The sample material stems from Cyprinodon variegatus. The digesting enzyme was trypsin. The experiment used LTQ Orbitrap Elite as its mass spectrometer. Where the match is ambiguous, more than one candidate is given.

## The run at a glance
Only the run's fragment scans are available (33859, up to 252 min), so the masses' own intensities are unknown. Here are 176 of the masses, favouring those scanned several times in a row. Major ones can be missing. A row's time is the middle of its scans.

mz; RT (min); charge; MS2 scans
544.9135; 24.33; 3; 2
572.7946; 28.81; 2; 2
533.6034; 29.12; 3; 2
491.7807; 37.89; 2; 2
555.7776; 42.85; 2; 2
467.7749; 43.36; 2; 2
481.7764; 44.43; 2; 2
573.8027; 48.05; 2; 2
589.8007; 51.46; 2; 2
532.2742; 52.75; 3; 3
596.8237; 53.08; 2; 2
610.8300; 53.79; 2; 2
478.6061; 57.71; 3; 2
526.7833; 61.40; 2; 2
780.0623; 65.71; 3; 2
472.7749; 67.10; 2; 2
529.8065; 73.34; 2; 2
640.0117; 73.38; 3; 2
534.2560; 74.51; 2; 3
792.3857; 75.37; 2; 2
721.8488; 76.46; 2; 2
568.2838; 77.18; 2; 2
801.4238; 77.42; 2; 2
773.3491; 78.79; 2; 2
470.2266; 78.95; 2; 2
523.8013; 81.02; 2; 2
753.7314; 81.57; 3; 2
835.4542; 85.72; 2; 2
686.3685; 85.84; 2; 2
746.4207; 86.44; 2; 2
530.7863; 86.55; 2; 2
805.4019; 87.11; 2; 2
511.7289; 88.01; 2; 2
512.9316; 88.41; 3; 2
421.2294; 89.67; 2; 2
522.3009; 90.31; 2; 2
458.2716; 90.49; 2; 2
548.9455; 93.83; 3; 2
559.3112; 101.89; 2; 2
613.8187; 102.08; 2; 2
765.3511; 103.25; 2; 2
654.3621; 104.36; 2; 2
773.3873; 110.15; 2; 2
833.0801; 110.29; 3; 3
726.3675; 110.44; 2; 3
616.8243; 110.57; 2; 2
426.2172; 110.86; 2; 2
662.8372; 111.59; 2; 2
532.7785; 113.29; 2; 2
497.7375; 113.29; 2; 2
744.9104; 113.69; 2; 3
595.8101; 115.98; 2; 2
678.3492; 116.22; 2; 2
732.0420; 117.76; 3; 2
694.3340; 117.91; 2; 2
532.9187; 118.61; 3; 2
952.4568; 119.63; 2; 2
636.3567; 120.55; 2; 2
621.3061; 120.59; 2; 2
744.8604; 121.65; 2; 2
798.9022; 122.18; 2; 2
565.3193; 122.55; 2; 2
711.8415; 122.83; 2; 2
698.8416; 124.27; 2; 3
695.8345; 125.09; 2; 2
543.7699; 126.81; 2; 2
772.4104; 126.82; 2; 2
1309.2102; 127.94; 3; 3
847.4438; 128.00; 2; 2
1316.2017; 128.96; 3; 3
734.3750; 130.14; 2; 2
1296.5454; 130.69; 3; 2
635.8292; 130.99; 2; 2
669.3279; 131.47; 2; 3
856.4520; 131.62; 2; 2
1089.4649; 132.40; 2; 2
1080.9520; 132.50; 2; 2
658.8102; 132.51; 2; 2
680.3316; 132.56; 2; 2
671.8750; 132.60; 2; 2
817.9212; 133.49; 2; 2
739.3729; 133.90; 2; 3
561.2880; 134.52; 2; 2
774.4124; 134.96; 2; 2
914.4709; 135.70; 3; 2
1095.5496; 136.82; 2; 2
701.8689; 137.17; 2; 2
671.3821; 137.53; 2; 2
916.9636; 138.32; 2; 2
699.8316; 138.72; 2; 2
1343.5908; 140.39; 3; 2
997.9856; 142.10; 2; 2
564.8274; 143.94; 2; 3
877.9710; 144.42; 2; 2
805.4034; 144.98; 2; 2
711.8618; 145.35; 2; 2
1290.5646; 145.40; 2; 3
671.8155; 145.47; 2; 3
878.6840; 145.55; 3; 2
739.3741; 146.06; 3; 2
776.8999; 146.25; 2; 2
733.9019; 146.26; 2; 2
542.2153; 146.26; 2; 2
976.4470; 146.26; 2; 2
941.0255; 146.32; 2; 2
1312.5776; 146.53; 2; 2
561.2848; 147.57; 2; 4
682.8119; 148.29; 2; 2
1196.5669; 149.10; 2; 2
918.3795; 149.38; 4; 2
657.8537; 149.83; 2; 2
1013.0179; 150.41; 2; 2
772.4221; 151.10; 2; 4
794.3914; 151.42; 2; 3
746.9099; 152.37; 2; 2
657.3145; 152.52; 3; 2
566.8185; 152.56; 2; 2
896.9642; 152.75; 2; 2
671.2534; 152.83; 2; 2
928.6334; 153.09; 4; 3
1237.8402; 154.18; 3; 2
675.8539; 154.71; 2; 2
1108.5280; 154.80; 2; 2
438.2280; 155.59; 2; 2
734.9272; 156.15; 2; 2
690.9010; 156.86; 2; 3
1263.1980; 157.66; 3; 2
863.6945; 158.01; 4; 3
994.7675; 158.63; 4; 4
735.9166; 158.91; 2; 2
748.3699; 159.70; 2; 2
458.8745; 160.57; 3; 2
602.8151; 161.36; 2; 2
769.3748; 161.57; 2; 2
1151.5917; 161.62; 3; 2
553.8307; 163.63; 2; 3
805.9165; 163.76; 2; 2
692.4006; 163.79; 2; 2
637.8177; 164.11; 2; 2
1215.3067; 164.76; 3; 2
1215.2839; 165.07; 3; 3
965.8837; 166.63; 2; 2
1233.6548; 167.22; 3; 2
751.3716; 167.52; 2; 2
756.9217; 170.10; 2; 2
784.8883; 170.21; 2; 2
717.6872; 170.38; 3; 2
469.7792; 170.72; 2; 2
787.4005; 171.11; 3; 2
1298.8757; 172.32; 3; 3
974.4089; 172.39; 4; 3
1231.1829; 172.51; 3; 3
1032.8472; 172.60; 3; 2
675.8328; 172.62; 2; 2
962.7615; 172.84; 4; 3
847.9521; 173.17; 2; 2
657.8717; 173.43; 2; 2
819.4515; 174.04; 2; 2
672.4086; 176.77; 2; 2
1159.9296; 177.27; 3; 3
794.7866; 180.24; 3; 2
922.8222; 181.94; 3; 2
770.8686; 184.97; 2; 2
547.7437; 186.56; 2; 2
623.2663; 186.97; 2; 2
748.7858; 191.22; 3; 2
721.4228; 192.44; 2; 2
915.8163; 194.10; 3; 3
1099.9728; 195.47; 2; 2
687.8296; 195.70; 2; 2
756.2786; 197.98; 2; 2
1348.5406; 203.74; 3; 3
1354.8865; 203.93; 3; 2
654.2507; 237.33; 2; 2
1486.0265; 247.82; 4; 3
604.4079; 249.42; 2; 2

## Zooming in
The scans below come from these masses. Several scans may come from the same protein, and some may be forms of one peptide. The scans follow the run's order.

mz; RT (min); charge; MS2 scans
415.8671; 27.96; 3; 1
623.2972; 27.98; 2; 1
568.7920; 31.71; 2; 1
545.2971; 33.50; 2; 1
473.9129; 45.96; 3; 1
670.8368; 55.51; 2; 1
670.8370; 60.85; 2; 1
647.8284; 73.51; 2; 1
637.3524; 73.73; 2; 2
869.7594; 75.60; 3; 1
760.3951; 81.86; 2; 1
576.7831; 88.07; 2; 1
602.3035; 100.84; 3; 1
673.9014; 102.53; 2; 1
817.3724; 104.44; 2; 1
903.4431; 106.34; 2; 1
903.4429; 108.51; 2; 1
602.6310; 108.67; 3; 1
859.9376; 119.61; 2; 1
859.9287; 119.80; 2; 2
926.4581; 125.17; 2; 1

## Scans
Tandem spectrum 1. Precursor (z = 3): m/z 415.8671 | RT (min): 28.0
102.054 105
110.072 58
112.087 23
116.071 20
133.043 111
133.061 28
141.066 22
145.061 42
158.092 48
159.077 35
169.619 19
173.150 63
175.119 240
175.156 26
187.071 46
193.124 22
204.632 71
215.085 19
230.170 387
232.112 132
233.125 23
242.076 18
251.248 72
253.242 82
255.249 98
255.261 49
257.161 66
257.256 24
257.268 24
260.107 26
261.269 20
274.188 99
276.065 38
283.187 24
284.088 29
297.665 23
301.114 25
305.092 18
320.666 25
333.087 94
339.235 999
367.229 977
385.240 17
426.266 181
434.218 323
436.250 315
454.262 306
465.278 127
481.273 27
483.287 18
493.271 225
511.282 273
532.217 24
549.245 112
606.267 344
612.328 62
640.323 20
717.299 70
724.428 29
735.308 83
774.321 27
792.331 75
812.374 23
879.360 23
Labelled peaks: y1 +R at 175.119, y2 +V at 274.188, y3 +C[Carbamidomethyl] at 434.218, y4 +D at 549.245, y5 +G at 606.267, y6 +E at 735.308, y7 +G at 792.331, y8 +S at 879.360, b1 +[TMT6plex]-H at 367.229, b2 +S at 454.262, b3 +G at 511.282, b4 +E at 640.323, b4++ at 320.666, b6 +GD at 812.374, y1-NH3 at 158.092, y2-NH3 at 257.161, y4-NH3 at 532.217, y6-H2O at 717.299, y7-H2O at 774.321, b2-H2O at 436.250, b3-H2O at 493.271, a1 at 339.235, a2 at 426.266, a3 at 483.287, a4 at 612.328, internal SG at 145.061, internal GE-CO at 159.077, internal GE at 187.071, internal C[Carbamidomethyl]V-CO at 232.112, internal C[Carbamidomethyl]V at 260.107, internal DC[Carbamidomethyl] at 276.065, internal GDC[Carbamidomethyl] at 333.087, immonium E at 102.054, immonium H at 110.072, immonium R-NH3 at 112.087, immonium C(cam) at 133.043, tag ion at 230.170
Sequences that fit:
1. [TMT6plex]-HSGEGDC[Carbamidomethyl]VR: 99%

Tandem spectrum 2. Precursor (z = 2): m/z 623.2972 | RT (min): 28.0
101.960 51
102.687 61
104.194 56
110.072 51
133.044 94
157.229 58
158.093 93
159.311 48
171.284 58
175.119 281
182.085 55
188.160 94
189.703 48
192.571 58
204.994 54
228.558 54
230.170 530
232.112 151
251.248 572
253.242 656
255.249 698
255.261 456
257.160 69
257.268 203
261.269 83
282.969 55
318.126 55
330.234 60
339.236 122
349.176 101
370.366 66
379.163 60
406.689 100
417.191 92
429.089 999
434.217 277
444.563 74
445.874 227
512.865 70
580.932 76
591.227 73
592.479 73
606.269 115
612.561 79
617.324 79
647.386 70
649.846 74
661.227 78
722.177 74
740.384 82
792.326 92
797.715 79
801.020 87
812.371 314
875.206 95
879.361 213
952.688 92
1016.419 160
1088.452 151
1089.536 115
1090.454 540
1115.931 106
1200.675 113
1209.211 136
Same neutral mass as scan 1, in a different charge state and at about the same time. The peaks in common include that scan's b6, y1, y3, y5, y7 and y8.
Labelled peaks: y1 +R at 175.119, y3 +C[Carbamidomethyl]V at 434.217, y5 +GD at 606.269, y7 +GE at 792.326, y8 +S at 879.361, b5++ at 349.176, b6 +D at 812.371, b6++ at 406.689, y1-NH3 at 158.093, y2-NH3 at 257.160, y3-NH3 at 417.191, a1 at 339.236, immonium H at 110.072, immonium C(cam) at 133.044, tag ion at 230.170
Sequences that fit:
1. [TMT6plex]-HSGEGDC[Carbamidomethyl]VR: 99%

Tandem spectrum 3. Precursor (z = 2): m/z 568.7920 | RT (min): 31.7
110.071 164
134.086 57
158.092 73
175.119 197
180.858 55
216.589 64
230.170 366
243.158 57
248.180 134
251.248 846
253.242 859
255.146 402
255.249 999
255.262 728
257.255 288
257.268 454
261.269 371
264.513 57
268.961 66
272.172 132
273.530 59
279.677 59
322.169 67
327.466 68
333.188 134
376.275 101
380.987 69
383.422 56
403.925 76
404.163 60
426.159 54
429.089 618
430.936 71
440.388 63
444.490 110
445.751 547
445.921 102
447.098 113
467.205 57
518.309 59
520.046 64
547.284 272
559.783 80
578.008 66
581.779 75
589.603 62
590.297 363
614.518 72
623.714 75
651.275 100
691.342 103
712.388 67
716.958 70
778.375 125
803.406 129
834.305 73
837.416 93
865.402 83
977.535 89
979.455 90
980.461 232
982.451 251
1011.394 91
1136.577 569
Labelled peaks: y1 +R at 175.119, y2 +P at 272.172, y5 +TSS at 547.284, b4 at 590.297, b5 +T at 691.342, b6 +S at 778.375, b7 +S at 865.402, y1-NH3 at 158.092, y2-NH3 at 255.146, a7 at 837.416, precursor-H2O++ at 559.783, precursor at 1136.577, tag ion at 230.170
Sequences that fit:
1. [TMT6plex]-GSTDTSSPR: 75%

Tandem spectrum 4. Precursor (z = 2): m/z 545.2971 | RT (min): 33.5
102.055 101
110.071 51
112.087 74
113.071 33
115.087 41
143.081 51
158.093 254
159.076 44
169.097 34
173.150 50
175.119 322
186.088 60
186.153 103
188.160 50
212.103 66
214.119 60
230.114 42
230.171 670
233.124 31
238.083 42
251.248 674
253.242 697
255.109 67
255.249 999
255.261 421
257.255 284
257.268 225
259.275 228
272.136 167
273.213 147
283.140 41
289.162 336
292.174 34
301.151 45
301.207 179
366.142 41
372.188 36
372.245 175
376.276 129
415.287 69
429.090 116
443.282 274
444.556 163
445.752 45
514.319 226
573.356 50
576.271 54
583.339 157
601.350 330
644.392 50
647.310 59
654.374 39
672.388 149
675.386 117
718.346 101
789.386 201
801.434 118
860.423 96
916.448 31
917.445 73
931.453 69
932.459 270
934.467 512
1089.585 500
Labelled peaks: y1 +R at 175.119, y2 +N at 289.162, y5 +SAE at 576.271, y6 +A at 647.310, y7 +A at 718.346, y8 +A at 789.386, b1 +[TMT6plex]-A at 301.207, b2 +A at 372.245, b3 +A at 443.282, b4 +A at 514.319, b5 +S at 601.350, b6 +A at 672.388, b7 +E at 801.434, y1-NH3 at 158.093, y2-NH3 at 272.136, b5-H2O at 583.339, b6-H2O at 654.374, a1 at 273.213, a3 at 415.287, a5 at 573.356, a6 at 644.392, precursor at 1089.585, internal AAS-H2O at 212.103, internal AAA at 214.119, internal AAS at 230.114, internal AAAS at 301.151, immonium E at 102.055, immonium R-NH3 at 112.087, tag ion at 230.171
Sequences that fit:
1. [TMT6plex]-AAAASAENR: 99%

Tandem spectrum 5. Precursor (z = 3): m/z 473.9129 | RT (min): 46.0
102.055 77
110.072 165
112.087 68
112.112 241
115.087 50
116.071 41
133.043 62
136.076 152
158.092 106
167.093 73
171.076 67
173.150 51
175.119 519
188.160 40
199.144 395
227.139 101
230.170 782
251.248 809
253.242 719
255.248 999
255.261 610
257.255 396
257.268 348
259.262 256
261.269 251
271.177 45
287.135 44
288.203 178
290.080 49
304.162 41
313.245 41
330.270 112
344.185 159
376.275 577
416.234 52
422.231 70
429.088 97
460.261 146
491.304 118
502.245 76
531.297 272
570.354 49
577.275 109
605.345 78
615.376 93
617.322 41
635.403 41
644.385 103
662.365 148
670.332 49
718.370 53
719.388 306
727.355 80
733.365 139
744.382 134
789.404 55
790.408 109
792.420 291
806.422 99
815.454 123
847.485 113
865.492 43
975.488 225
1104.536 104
Labelled peaks: y1 +R at 175.119, y2 +I at 288.203, y4 +C[Carbamidomethyl]E at 577.275, y6 +GV at 733.365, b4++ at 344.185, b5 +G at 744.382, b6++ +V at 422.231, b7++ +C[Carbamidomethyl] at 502.245, y1-NH3 at 158.092, y2-NH3 at 271.177, b4-NH3 at 670.332, b5-NH3 at 727.355, immonium E at 102.055, immonium R-NH3 at 112.087, immonium C(cam) at 133.043, tag ion at 230.170
Sequences that fit:
1. [TMT6plex]-GREDGVC[Carbamidomethyl]EIR: 90%

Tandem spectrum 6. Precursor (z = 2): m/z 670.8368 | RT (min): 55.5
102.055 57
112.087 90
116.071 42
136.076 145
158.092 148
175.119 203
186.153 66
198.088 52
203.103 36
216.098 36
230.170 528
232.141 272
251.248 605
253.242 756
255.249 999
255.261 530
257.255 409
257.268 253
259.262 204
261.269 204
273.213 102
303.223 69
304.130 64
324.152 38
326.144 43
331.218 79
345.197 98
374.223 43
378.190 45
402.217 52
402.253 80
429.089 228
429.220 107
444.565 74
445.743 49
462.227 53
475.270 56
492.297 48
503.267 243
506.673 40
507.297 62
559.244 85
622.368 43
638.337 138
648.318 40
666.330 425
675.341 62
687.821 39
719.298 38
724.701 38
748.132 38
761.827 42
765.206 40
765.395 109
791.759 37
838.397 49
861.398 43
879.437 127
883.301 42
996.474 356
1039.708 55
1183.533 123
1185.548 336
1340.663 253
Labelled peaks: y1 +R at 175.119, y2 +G at 232.141, y4 +TE at 462.227, y6 +VN at 675.341, y7 +Y at 838.397, y9 +GT at 996.474, b1 +[TMT6plex]-N[Deamidated] at 345.197, b2 +G at 402.217, b3 +T at 503.267, b4 +Y at 666.330, b5 +V at 765.395, b6 +N at 879.437, y1-NH3 at 158.092, y5-NH3 at 559.244, b4-H2O at 648.318, a2 at 374.223, a3 at 475.270, a4 at 638.337, precursor at 1340.663, immonium E at 102.055, immonium R-NH3 at 112.087, immonium Y at 136.076, tag ion at 230.170
Sequences that fit:
1. [TMT6plex]-N[Deamidated]GTYVNTEGR: 99%

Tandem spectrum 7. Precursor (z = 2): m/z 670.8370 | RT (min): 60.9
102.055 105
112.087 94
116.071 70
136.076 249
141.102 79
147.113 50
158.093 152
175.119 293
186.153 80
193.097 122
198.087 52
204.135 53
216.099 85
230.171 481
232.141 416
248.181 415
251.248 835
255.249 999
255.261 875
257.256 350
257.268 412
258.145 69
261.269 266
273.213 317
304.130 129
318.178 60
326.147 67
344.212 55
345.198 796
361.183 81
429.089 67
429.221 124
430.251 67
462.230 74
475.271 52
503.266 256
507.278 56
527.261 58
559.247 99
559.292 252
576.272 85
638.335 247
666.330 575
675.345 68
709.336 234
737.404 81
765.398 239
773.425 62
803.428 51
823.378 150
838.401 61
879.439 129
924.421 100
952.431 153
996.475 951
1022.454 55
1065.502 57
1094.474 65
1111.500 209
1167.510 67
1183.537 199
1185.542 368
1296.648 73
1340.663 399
The same precursor as scan 6, but 5 min later. Shared peaks include that scan's b5, b6, y1, y2, y4, y6, y7 and y9.
Labelled peaks: y1 +R at 175.119, y2 +G at 232.141, y3 +E at 361.183, y4 +T at 462.230, y5 +N at 576.272, y6 +V at 675.345, y7 +Y at 838.401, y9 +GT at 996.475, b1 +[TMT6plex]-N[Deamidated] at 345.198, b3 +GT at 503.266, b4 +Y at 666.330, b5 +V at 765.398, b6 +N at 879.439, y1-NH3 at 158.093, y5-NH3 at 559.247, a3 at 475.271, a4 at 638.335, a5 at 737.404, precursor at 1340.663, immonium E at 102.055, immonium R-NH3 at 112.087, immonium Y at 136.076, tag ion at 230.171
Sequences that fit:
1. [TMT6plex]-N[Deamidated]GTYVNTEGR: 99%

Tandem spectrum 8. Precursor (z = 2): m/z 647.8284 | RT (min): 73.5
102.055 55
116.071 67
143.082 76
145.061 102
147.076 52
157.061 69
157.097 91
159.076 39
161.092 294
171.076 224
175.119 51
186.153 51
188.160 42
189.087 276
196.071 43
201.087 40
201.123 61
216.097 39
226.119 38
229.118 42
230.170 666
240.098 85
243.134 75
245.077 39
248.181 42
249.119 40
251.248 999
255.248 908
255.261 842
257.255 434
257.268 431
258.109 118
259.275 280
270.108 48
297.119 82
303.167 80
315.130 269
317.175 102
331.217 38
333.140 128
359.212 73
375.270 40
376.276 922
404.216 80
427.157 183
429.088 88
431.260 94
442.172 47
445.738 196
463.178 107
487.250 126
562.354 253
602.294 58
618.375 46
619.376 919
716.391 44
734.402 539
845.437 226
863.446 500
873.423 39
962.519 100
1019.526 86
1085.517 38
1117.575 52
Labelled peaks: y1 +K[TMT6plex] at 376.276, y2 +W at 562.354, y3 +G at 619.376, y4 +D at 734.402, y5 +E at 863.446, y6 +V at 962.519, y7 +G at 1019.526, b2 +TS at 189.087, b4 +SG at 333.140, y4-H2O at 716.391, y5-H2O at 845.437, b2-H2O at 171.076, b3-H2O at 258.109, b4-H2O at 315.130, a2 at 161.092, immonium E at 102.055, tag ion at 230.170
Sequences that fit:
1. TSSGVEDGWK[TMT6plex]: 99%

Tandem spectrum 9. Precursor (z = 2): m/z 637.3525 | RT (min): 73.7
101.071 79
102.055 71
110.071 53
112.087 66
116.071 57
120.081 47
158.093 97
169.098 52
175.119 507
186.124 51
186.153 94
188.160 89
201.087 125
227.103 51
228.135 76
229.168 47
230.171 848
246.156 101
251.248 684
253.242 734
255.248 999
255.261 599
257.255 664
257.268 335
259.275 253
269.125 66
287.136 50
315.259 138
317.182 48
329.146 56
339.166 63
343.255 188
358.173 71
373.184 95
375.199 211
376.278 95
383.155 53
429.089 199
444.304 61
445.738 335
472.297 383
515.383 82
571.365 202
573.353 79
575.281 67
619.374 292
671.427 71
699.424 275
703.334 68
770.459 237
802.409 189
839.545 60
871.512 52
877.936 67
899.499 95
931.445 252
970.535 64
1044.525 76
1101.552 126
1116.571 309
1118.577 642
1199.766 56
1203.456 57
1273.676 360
Labelled peaks: y1 +R at 175.119, y3 +AE at 375.199, y5 +AE at 575.281, y6 +Q at 703.334, y7 +V at 802.409, y8 +E at 931.445, b1 +[TMT6plex]-L at 343.255, b2 +E at 472.297, b3 +V at 571.365, b4 +Q at 699.424, b5 +A at 770.459, b6 +E at 899.499, b7 +A at 970.535, y1-NH3 at 158.093, y2-NH3 at 287.136, y3-NH3 at 358.173, a1 at 315.259, a2 at 444.304, a4 at 671.427, a6 at 871.512, internal QAE at 329.146, immonium Q at 101.071, immonium E at 102.055, immonium R-NH3 at 112.087, tag ion at 230.171
Sequences that fit:
1. [TMT6plex]-LEVQAEAER: 99%

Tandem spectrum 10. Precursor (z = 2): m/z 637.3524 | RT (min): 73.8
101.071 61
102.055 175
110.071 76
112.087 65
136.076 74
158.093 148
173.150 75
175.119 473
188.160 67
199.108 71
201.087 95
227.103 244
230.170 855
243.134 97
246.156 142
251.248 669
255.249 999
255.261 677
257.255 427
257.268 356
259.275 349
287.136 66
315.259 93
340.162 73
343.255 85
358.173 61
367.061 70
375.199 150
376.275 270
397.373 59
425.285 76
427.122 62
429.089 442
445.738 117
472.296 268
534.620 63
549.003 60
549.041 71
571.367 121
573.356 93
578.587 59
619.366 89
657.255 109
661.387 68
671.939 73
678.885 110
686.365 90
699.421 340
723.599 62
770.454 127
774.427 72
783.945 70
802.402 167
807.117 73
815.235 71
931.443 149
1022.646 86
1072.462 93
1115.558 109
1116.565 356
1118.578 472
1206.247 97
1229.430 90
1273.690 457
Same precursor as scan 9 and at about the same time. The peaks in common include that scan's b2, b3, b4, b5, y1, y3, y7 and y8.
Labelled peaks: y1 +R at 175.119, y3 +AE at 375.199, y7 at 802.402, y8 +E at 931.443, b1 +[TMT6plex]-L at 343.255, b2 +E at 472.296, b3 +V at 571.367, b4 +Q at 699.421, b5 +A at 770.454, y1-NH3 at 158.093, y2-NH3 at 287.136, y3-NH3 at 358.173, a1 at 315.259, precursor at 1273.690, immonium Q at 101.071, immonium E at 102.055, immonium R-NH3 at 112.087, tag ion at 230.170
Sequences that fit:
1. [TMT6plex]-LEVQAEAER: 99%

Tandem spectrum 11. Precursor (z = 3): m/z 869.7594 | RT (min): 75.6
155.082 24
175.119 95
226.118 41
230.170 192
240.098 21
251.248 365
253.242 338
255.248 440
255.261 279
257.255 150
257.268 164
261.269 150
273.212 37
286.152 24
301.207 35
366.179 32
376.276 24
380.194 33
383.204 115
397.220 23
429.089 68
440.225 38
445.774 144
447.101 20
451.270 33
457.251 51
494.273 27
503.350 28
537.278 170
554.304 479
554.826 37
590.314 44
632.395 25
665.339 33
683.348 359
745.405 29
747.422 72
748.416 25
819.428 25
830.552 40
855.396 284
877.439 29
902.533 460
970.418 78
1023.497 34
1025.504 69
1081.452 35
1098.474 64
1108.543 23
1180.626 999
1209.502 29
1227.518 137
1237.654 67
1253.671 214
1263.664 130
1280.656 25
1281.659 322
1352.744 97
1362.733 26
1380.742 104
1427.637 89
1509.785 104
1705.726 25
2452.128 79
Labelled peaks: y1 +R at 175.119, y4 +GPQ at 457.251, y5 +P at 554.304, y6 +E at 683.348, y8 +GD at 855.396, y9 +D at 970.418, y10 +Q at 1098.474, y11 +E at 1227.518, y13 +TV at 1427.637, y15 +YD at 1705.726, b1 +[TMT6plex]-A at 301.207, b4 +K[TMT6plex]ED at 902.533, b6 +YD at 1180.626, b7 +T at 1281.659, b8 +V at 1380.742, b9 +E at 1509.785, b10++ +Q at 819.428, y2-NH3 at 286.152, y3-NH3 at 383.204, y4-NH3 at 440.225, y5-NH3 at 537.278, y6-H2O at 665.339, y10-NH3 at 1081.452, y11-H2O at 1209.502, b7-H2O at 1263.664, b8-H2O at 1362.733, a1 at 273.212, a7 at 1253.671, a8 at 1352.744, internal PG at 155.082, internal PQ at 226.118, internal PGPQ at 380.194, tag ion at 230.170
Sequences that fit:
1. [TMT6plex]-AK[TMT6plex]EDYDTVEQDGDEPGPQR: 99%

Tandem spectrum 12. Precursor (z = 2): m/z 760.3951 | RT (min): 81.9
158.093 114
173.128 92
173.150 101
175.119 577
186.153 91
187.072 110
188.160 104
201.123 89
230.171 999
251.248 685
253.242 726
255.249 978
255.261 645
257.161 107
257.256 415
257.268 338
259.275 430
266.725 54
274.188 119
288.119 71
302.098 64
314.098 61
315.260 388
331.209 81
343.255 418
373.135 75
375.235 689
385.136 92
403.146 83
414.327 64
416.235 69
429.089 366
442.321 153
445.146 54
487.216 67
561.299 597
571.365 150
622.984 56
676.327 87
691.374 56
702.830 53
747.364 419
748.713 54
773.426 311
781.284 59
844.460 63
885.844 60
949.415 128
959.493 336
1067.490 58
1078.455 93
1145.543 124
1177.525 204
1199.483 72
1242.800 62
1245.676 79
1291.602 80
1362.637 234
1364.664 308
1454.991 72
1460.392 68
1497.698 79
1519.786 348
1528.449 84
Labelled peaks: y1 +R at 175.119, y2 +V at 274.188, y3 +T at 375.235, y5 +AD at 561.299, y6 +D at 676.327, y7 +A at 747.364, y9 +SD at 949.415, y10 +E at 1078.455, y11 +V at 1177.525, b1 +[TMT6plex]-L at 343.255, b2 +V at 442.321, b3 +E at 571.365, b5 +SD at 773.426, b6 +A at 844.460, b7 +D at 959.493, b9 +AD at 1145.543, y1-NH3 at 158.093, y2-NH3 at 257.161, a1 at 315.260, a2 at 414.327, precursor at 1519.786, internal ADT at 288.119, internal DAD at 302.098, internal DADA at 373.135, internal ESDA at 403.146, tag ion at 230.171
Sequences that fit:
1. [TMT6plex]-LVESDADADTVR: 99%

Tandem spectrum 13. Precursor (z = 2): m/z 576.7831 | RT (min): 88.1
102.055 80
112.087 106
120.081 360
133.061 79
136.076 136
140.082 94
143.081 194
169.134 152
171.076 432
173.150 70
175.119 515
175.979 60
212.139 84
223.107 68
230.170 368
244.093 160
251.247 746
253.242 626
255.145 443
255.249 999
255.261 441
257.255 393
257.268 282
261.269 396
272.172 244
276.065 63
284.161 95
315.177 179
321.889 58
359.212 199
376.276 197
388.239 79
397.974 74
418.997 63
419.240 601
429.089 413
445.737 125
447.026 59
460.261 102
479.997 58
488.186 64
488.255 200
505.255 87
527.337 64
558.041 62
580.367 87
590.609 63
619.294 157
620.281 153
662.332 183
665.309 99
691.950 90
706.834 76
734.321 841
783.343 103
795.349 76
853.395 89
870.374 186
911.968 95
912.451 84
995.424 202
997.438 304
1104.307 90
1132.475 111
Labelled peaks: y1 +R at 175.119, y2 +P at 272.172, y3 +F at 419.240, y5 +MD at 665.309, b1 +[TMT6plex]-E at 359.212, b2 +E at 488.255, b3 +M at 619.294, b4 +D at 734.321, y2-NH3 at 255.145, a2 at 460.261, immonium E at 102.055, immonium R-NH3 at 112.087, immonium F at 120.081, tag ion at 230.170
Sequences that fit:
1. [TMT6plex]-EEMDFPR: 98%

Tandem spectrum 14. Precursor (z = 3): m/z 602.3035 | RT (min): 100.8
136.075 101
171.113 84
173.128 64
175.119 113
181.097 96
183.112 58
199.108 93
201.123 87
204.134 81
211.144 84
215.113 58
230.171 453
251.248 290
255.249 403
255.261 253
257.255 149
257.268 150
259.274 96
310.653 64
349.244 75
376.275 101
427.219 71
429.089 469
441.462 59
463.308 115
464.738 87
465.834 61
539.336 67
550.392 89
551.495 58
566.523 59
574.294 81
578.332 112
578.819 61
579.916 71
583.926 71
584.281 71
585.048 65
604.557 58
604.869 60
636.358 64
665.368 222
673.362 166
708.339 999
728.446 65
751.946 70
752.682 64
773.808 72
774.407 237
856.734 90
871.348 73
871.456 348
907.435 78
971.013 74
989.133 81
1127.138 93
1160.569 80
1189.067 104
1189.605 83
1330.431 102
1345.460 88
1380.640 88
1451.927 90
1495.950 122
Labelled peaks: y1 +R at 175.119, y5 at 574.294, y6 +V at 673.362, y7 +T at 774.407, y8 +P at 871.456, b4 at 708.339, y2-NH3 at 215.113, a1 at 349.244, internal EPTV at 427.219, tag ion at 230.171
Sequences that fit:
1. [TMT6plex]-FTDDPEPTVEVNGR: 90%

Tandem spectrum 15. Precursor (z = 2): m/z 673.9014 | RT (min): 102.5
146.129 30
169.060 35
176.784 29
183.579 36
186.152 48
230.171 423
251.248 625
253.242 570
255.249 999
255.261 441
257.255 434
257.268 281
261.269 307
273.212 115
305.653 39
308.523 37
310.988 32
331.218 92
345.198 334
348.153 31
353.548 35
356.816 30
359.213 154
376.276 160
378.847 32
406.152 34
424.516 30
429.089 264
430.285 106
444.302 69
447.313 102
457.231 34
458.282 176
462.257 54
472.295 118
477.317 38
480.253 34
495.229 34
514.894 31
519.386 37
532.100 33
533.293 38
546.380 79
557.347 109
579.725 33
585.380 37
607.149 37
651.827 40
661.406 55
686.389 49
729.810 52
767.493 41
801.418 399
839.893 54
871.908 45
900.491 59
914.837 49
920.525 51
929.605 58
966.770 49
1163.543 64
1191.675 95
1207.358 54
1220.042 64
Labelled peaks: y1 +K[TMT6plex] at 376.276, y2 +A at 447.313, y3 +V at 546.380, y4 +D at 661.406, b1 +[TMT6plex]-D at 345.198, b2 +L at 458.282, b3 +V at 557.347, b4 +E at 686.389, b5 +D at 801.418, b6 +V at 900.491, a2 at 430.285, tag ion at 230.171
Sequences that fit:
1. [TMT6plex]-DLVEDVAK[TMT6plex]: 60%
2. [TMT6plex]-VEVEDVAK[TMT6plex]: 40%
More than one sequence is compatible with the scan.

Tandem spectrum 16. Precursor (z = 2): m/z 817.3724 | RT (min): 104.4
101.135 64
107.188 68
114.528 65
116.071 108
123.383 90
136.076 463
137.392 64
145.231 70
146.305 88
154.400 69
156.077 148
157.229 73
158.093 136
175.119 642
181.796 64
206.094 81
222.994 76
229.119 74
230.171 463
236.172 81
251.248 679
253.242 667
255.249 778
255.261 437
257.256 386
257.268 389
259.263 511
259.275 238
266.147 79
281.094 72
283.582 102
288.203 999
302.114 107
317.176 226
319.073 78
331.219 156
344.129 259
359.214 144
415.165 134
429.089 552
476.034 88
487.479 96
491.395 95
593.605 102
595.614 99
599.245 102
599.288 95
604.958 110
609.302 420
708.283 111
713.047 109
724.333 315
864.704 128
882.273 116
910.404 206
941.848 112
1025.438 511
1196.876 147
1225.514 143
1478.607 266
Labelled peaks: y1 +R at 175.119, b1 +[TMT6plex]-E at 359.214, b3 +YS at 609.302, b4 +D at 724.333, b5 +W at 910.404, b6 +D at 1025.438, b8 +AE at 1225.514, y1-NH3 at 158.093, a1 at 331.219, immonium Y at 136.076, tag ion at 230.171
Sequences that fit:
1. [TMT6plex]-EYSDWDAEAYR: 99%

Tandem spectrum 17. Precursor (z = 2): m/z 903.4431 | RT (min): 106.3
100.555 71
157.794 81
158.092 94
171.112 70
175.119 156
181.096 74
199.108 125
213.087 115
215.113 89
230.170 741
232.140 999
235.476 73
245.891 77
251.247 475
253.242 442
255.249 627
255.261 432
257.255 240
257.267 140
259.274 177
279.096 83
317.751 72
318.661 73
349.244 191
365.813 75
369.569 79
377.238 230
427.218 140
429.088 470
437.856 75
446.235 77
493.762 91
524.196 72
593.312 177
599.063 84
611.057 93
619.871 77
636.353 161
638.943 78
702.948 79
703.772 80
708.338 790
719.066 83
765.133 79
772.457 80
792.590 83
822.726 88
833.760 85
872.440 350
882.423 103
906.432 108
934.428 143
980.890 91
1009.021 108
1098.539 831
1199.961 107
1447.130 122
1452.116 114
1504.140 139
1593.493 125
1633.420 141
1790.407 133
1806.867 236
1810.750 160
Compared with scan 14, the neutral mass is about 0.98 Da heavier. The peaks in common include that scan's b4 and y1. Shifted by that mass: that scan's y8 to 872.440.
Labelled peaks: y1 +R at 175.119, y2 +G at 232.140, y4 +VN[Deamidated] at 446.235, y8 at 872.440, y10 +PE at 1098.539, b1 +[TMT6plex]-F at 377.238, b3 +TD at 593.312, b4 +D at 708.338, b6 +PE at 934.428, y1-NH3 at 158.092, y2-NH3 at 215.113, a1 at 349.244, a6 at 906.432, internal EPTV at 427.218, tag ion at 230.170
Sequences that fit:
1. [TMT6plex]-FTDDPEPTVEVN[Deamidated]GR: 99%

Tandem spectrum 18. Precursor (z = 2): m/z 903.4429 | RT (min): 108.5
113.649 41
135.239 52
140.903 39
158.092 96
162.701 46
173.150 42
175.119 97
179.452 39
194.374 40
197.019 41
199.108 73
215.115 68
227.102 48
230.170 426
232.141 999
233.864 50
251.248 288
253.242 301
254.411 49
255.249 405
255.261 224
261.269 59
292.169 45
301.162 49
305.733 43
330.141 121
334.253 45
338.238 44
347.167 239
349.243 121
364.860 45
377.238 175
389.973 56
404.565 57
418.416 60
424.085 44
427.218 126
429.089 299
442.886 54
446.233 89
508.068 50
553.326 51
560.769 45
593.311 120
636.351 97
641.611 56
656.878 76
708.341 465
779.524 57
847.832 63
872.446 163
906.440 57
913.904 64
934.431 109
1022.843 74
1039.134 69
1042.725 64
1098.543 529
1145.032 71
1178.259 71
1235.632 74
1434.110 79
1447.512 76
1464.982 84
Same precursor as scan 17, but 2 min later. The peaks in common include that scan's b3, b4, b6, y1, y2, y4, y8 and y10.
Labelled peaks: y1 +R at 175.119, y2 +G at 232.141, y3 +N[Deamidated] at 347.167, y4 +V at 446.233, y8 at 872.446, y10 +PE at 1098.543, b1 +[TMT6plex]-F at 377.238, b3 +TD at 593.311, b4 +D at 708.341, b6 +PE at 934.431, y1-NH3 at 158.092, y2-NH3 at 215.115, y3-NH3 at 330.141, a1 at 349.243, a6 at 906.440, internal PT at 199.108, internal PE at 227.102, internal EPTV at 427.218, tag ion at 230.170
Sequences that fit:
1. [TMT6plex]-FTDDPEPTVEVN[Deamidated]GR: 99%

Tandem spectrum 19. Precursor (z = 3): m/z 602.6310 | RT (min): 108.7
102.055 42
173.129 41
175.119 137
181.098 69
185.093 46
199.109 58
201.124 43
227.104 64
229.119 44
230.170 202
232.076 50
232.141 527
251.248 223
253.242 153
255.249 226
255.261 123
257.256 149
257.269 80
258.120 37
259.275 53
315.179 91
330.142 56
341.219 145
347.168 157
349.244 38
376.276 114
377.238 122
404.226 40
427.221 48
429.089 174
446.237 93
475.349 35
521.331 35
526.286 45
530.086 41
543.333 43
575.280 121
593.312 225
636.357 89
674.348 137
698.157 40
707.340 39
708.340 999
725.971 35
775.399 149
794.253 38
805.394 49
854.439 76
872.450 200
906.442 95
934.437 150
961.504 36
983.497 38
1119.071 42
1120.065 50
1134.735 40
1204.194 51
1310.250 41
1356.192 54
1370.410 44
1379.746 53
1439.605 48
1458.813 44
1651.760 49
Same neutral mass as scan 18, at another charge and at about the same time. Recurring here: scan 18's b3, b4, b6, y1, y2, y3, y4 and y8.
Labelled peaks: y1 +R at 175.119, y2 +G at 232.141, y3 +N[Deamidated] at 347.168, y4 +V at 446.237, y5 +E at 575.280, y6 +V at 674.348, y7 +T at 775.399, y8 +P at 872.450, b1 +[TMT6plex]-F at 377.238, b3 +TD at 593.312, b4 +D at 708.340, b5 +P at 805.394, b6 +E at 934.437, y3-NH3 at 330.142, y8-H2O at 854.439, a1 at 349.244, a6 at 906.442, internal TV-CO at 173.129, internal PT-H2O at 181.098, internal PT at 199.109, internal TV at 201.124, internal PE at 227.104, internal VE at 229.119, internal EPTV at 427.221, internal PTVEV at 526.286, immonium E at 102.055, tag ion at 230.170
Sequences that fit:
1. [TMT6plex]-FTDDPEPTVEVN[Deamidated]GR: 99%

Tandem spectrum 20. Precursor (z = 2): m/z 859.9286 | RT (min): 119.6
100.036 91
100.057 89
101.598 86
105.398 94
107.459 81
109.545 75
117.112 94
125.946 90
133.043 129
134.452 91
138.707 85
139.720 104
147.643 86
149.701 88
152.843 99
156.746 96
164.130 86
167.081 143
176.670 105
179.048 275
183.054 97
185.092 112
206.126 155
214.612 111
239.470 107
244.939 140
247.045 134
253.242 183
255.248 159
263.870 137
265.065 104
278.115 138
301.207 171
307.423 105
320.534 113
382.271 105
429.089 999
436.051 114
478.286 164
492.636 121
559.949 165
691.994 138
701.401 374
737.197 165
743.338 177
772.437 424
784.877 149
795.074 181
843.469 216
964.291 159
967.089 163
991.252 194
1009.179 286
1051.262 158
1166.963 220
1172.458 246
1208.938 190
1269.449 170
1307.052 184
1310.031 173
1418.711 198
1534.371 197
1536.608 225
Labelled peaks: y1 +C[Carbamidomethyl] at 179.048, y2 +V at 278.115, b1 +[TMT6plex]-A at 301.207, b5 at 701.401, b6 +A at 772.437, b7 +A at 843.469, immonium C(cam) at 133.043
Sequences that fit:
1. [TMT6plex]-ALTEGAAAVDEPSVC[Carbamidomethyl]: 90%

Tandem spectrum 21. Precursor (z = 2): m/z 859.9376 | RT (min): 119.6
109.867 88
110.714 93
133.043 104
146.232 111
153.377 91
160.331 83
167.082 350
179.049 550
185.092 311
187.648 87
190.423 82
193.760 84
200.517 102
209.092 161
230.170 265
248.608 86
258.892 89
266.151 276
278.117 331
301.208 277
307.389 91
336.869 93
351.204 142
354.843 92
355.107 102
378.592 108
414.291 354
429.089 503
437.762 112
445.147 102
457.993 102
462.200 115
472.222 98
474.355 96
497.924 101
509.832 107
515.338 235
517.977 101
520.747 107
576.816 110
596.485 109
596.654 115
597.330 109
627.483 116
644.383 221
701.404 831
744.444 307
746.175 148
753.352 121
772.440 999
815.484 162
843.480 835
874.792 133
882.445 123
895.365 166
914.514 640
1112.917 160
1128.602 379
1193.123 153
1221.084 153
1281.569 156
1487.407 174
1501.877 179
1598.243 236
The same precursor as scan 20 and at about the same time. Shared peaks include scan 20's b1, b5, b6, b7, y1 and y2.
Labelled peaks: y1 +C[Carbamidomethyl] at 179.049, y2 +V at 278.117, y4 +PS at 462.200, b1 +[TMT6plex]-A at 301.208, b2 +L at 414.291, b3 +T at 515.338, b4 +E at 644.383, b5 +G at 701.404, b6 +A at 772.440, b7 +A at 843.480, b8 +A at 914.514, b10 +VD at 1128.602, a6 at 744.444, a7 at 815.484, internal PS-H2O at 167.082, internal PS at 185.092, immonium C(cam) at 133.043, tag ion at 230.170
Sequences that fit:
1. [TMT6plex]-ALTEGAAAVDEPSVC[Carbamidomethyl]: 90%

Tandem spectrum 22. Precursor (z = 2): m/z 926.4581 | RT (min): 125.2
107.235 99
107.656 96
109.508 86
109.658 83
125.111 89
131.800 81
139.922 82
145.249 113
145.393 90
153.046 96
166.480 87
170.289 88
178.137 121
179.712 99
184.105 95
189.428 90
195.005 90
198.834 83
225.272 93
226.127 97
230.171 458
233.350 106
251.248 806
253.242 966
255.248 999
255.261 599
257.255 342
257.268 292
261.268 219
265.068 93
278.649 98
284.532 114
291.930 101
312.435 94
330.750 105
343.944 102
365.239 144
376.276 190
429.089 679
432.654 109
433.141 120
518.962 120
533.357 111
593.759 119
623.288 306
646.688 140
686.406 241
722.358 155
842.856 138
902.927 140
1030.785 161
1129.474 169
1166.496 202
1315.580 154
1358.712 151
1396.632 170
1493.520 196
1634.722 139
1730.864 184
Labelled peaks: y1 +K[TMT6plex] at 376.276, y3 +YF at 686.406, b3 +[TMT6plex]-YDD at 623.288, b4 +V at 722.358, b8 at 1166.496, a1 at 365.239, tag ion at 230.171
Sequences that fit:
1. [TMT6plex]-YDDVEEAN[Deamidated]YFK[TMT6plex]: 25%

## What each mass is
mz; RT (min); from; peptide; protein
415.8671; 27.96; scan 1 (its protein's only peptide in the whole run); [TMT6plex]-HSGEGDC[Carbamidomethyl]VR; Fumarylacetoacetate hydrolase domain containing 2A (A0A3Q2FGK7) (rests on one peptide)
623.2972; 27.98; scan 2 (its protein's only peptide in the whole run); [TMT6plex]-HSGEGDC[Carbamidomethyl]VR; Fumarylacetoacetate hydrolase domain containing 2A (A0A3Q2FGK7) (rests on one peptide)
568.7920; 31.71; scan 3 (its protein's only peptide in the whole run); [TMT6plex]-GSTDTSSPR (uncertain); Nuclear pore complex protein Nup98-Nup96 (A0A3Q2EB38), if the peptide is right (rests on one peptide)
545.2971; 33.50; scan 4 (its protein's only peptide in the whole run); [TMT6plex]-AAAASAENR; Apoptotic chromatin condensation inducer 1 (A0A3Q2CI20) (rests on one peptide)
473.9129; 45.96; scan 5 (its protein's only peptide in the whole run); [TMT6plex]-GREDGVC[Carbamidomethyl]EIR; Tripartite motif containing 107 (A0A3Q2CJQ6) (rests on one peptide)
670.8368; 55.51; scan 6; [TMT6plex]-N[Deamidated]GTYVNTEGR; NADH-ubiquinone oxidoreductase 75 kDa subunit, mitochondrial (A0A3Q2FNI3)
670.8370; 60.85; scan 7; [TMT6plex]-N[Deamidated]GTYVNTEGR; NADH-ubiquinone oxidoreductase 75 kDa subunit, mitochondrial (A0A3Q2FNI3)
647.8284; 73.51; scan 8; TSSGVEDGWK[TMT6plex]; NADH-ubiquinone oxidoreductase 75 kDa subunit, mitochondrial (A0A3Q2FNI3)
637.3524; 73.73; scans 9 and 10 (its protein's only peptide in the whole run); [TMT6plex]-LEVQAEAER; Pinin (A0A3Q2CB64) (rests on one peptide)
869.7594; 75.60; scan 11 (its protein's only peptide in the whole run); [TMT6plex]-AK[TMT6plex]EDYDTVEQDGDEPGPQR; RNA-binding protein 8A (A0A3Q2DF62) (rests on one peptide)
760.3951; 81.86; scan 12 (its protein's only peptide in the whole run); [TMT6plex]-LVESDADADTVR; Crooked neck-like protein 1 (A0A3Q2GKL4) (rests on one peptide)
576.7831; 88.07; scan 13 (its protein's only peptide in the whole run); [TMT6plex]-EEMDFPR; EIF3D (rests on one peptide)
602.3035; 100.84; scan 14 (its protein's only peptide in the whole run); [TMT6plex]-FTDDPEPTVEVNGR; Glutathione reductase (A0A3Q2DLQ3) (rests on one peptide)
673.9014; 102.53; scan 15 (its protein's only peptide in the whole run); [TMT6plex]-DLVEDVAK[TMT6plex] (uncertain); Formiminotransferase cyclodeaminase N-terminal like 1 (A0A3Q2CLC2), if the peptide is right (rests on one peptide)
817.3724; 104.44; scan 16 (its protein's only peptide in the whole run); [TMT6plex]-EYSDWDAEAYR; Chromosomal protein D1-like (A0A3Q2G1P9) (rests on one peptide)
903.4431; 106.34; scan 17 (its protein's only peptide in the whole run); [TMT6plex]-FTDDPEPTVEVN[Deamidated]GR; Glutathione reductase (A0A3Q2DLQ3) (rests on one peptide)
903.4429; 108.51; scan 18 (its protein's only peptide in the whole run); [TMT6plex]-FTDDPEPTVEVN[Deamidated]GR; Glutathione reductase (A0A3Q2DLQ3) (rests on one peptide)
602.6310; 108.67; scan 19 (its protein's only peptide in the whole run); [TMT6plex]-FTDDPEPTVEVN[Deamidated]GR; Glutathione reductase (A0A3Q2DLQ3) (rests on one peptide)
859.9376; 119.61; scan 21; [TMT6plex]-ALTEGAAAVDEPSVC[Carbamidomethyl]; NADH-ubiquinone oxidoreductase 75 kDa subunit, mitochondrial (A0A3Q2FNI3)
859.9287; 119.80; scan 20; [TMT6plex]-ALTEGAAAVDEPSVC[Carbamidomethyl]; NADH-ubiquinone oxidoreductase 75 kDa subunit, mitochondrial (A0A3Q2FNI3)
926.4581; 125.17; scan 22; [TMT6plex]-YDDVEEAN[Deamidated]YFK[TMT6plex] (only a guess); NADH-ubiquinone oxidoreductase 75 kDa subunit, mitochondrial (A0A3Q2FNI3), if the peptide is right

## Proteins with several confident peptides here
- Scans 6, 7, 8, 20 and 21: 3 peptides of NADH-ubiquinone oxidoreductase 75 kDa subunit, mitochondrial (A0A3Q2FNI3). These scans cover residues 506-515, 597-606 and 717-731 of its 731 residues. Scan 22 may belong here too.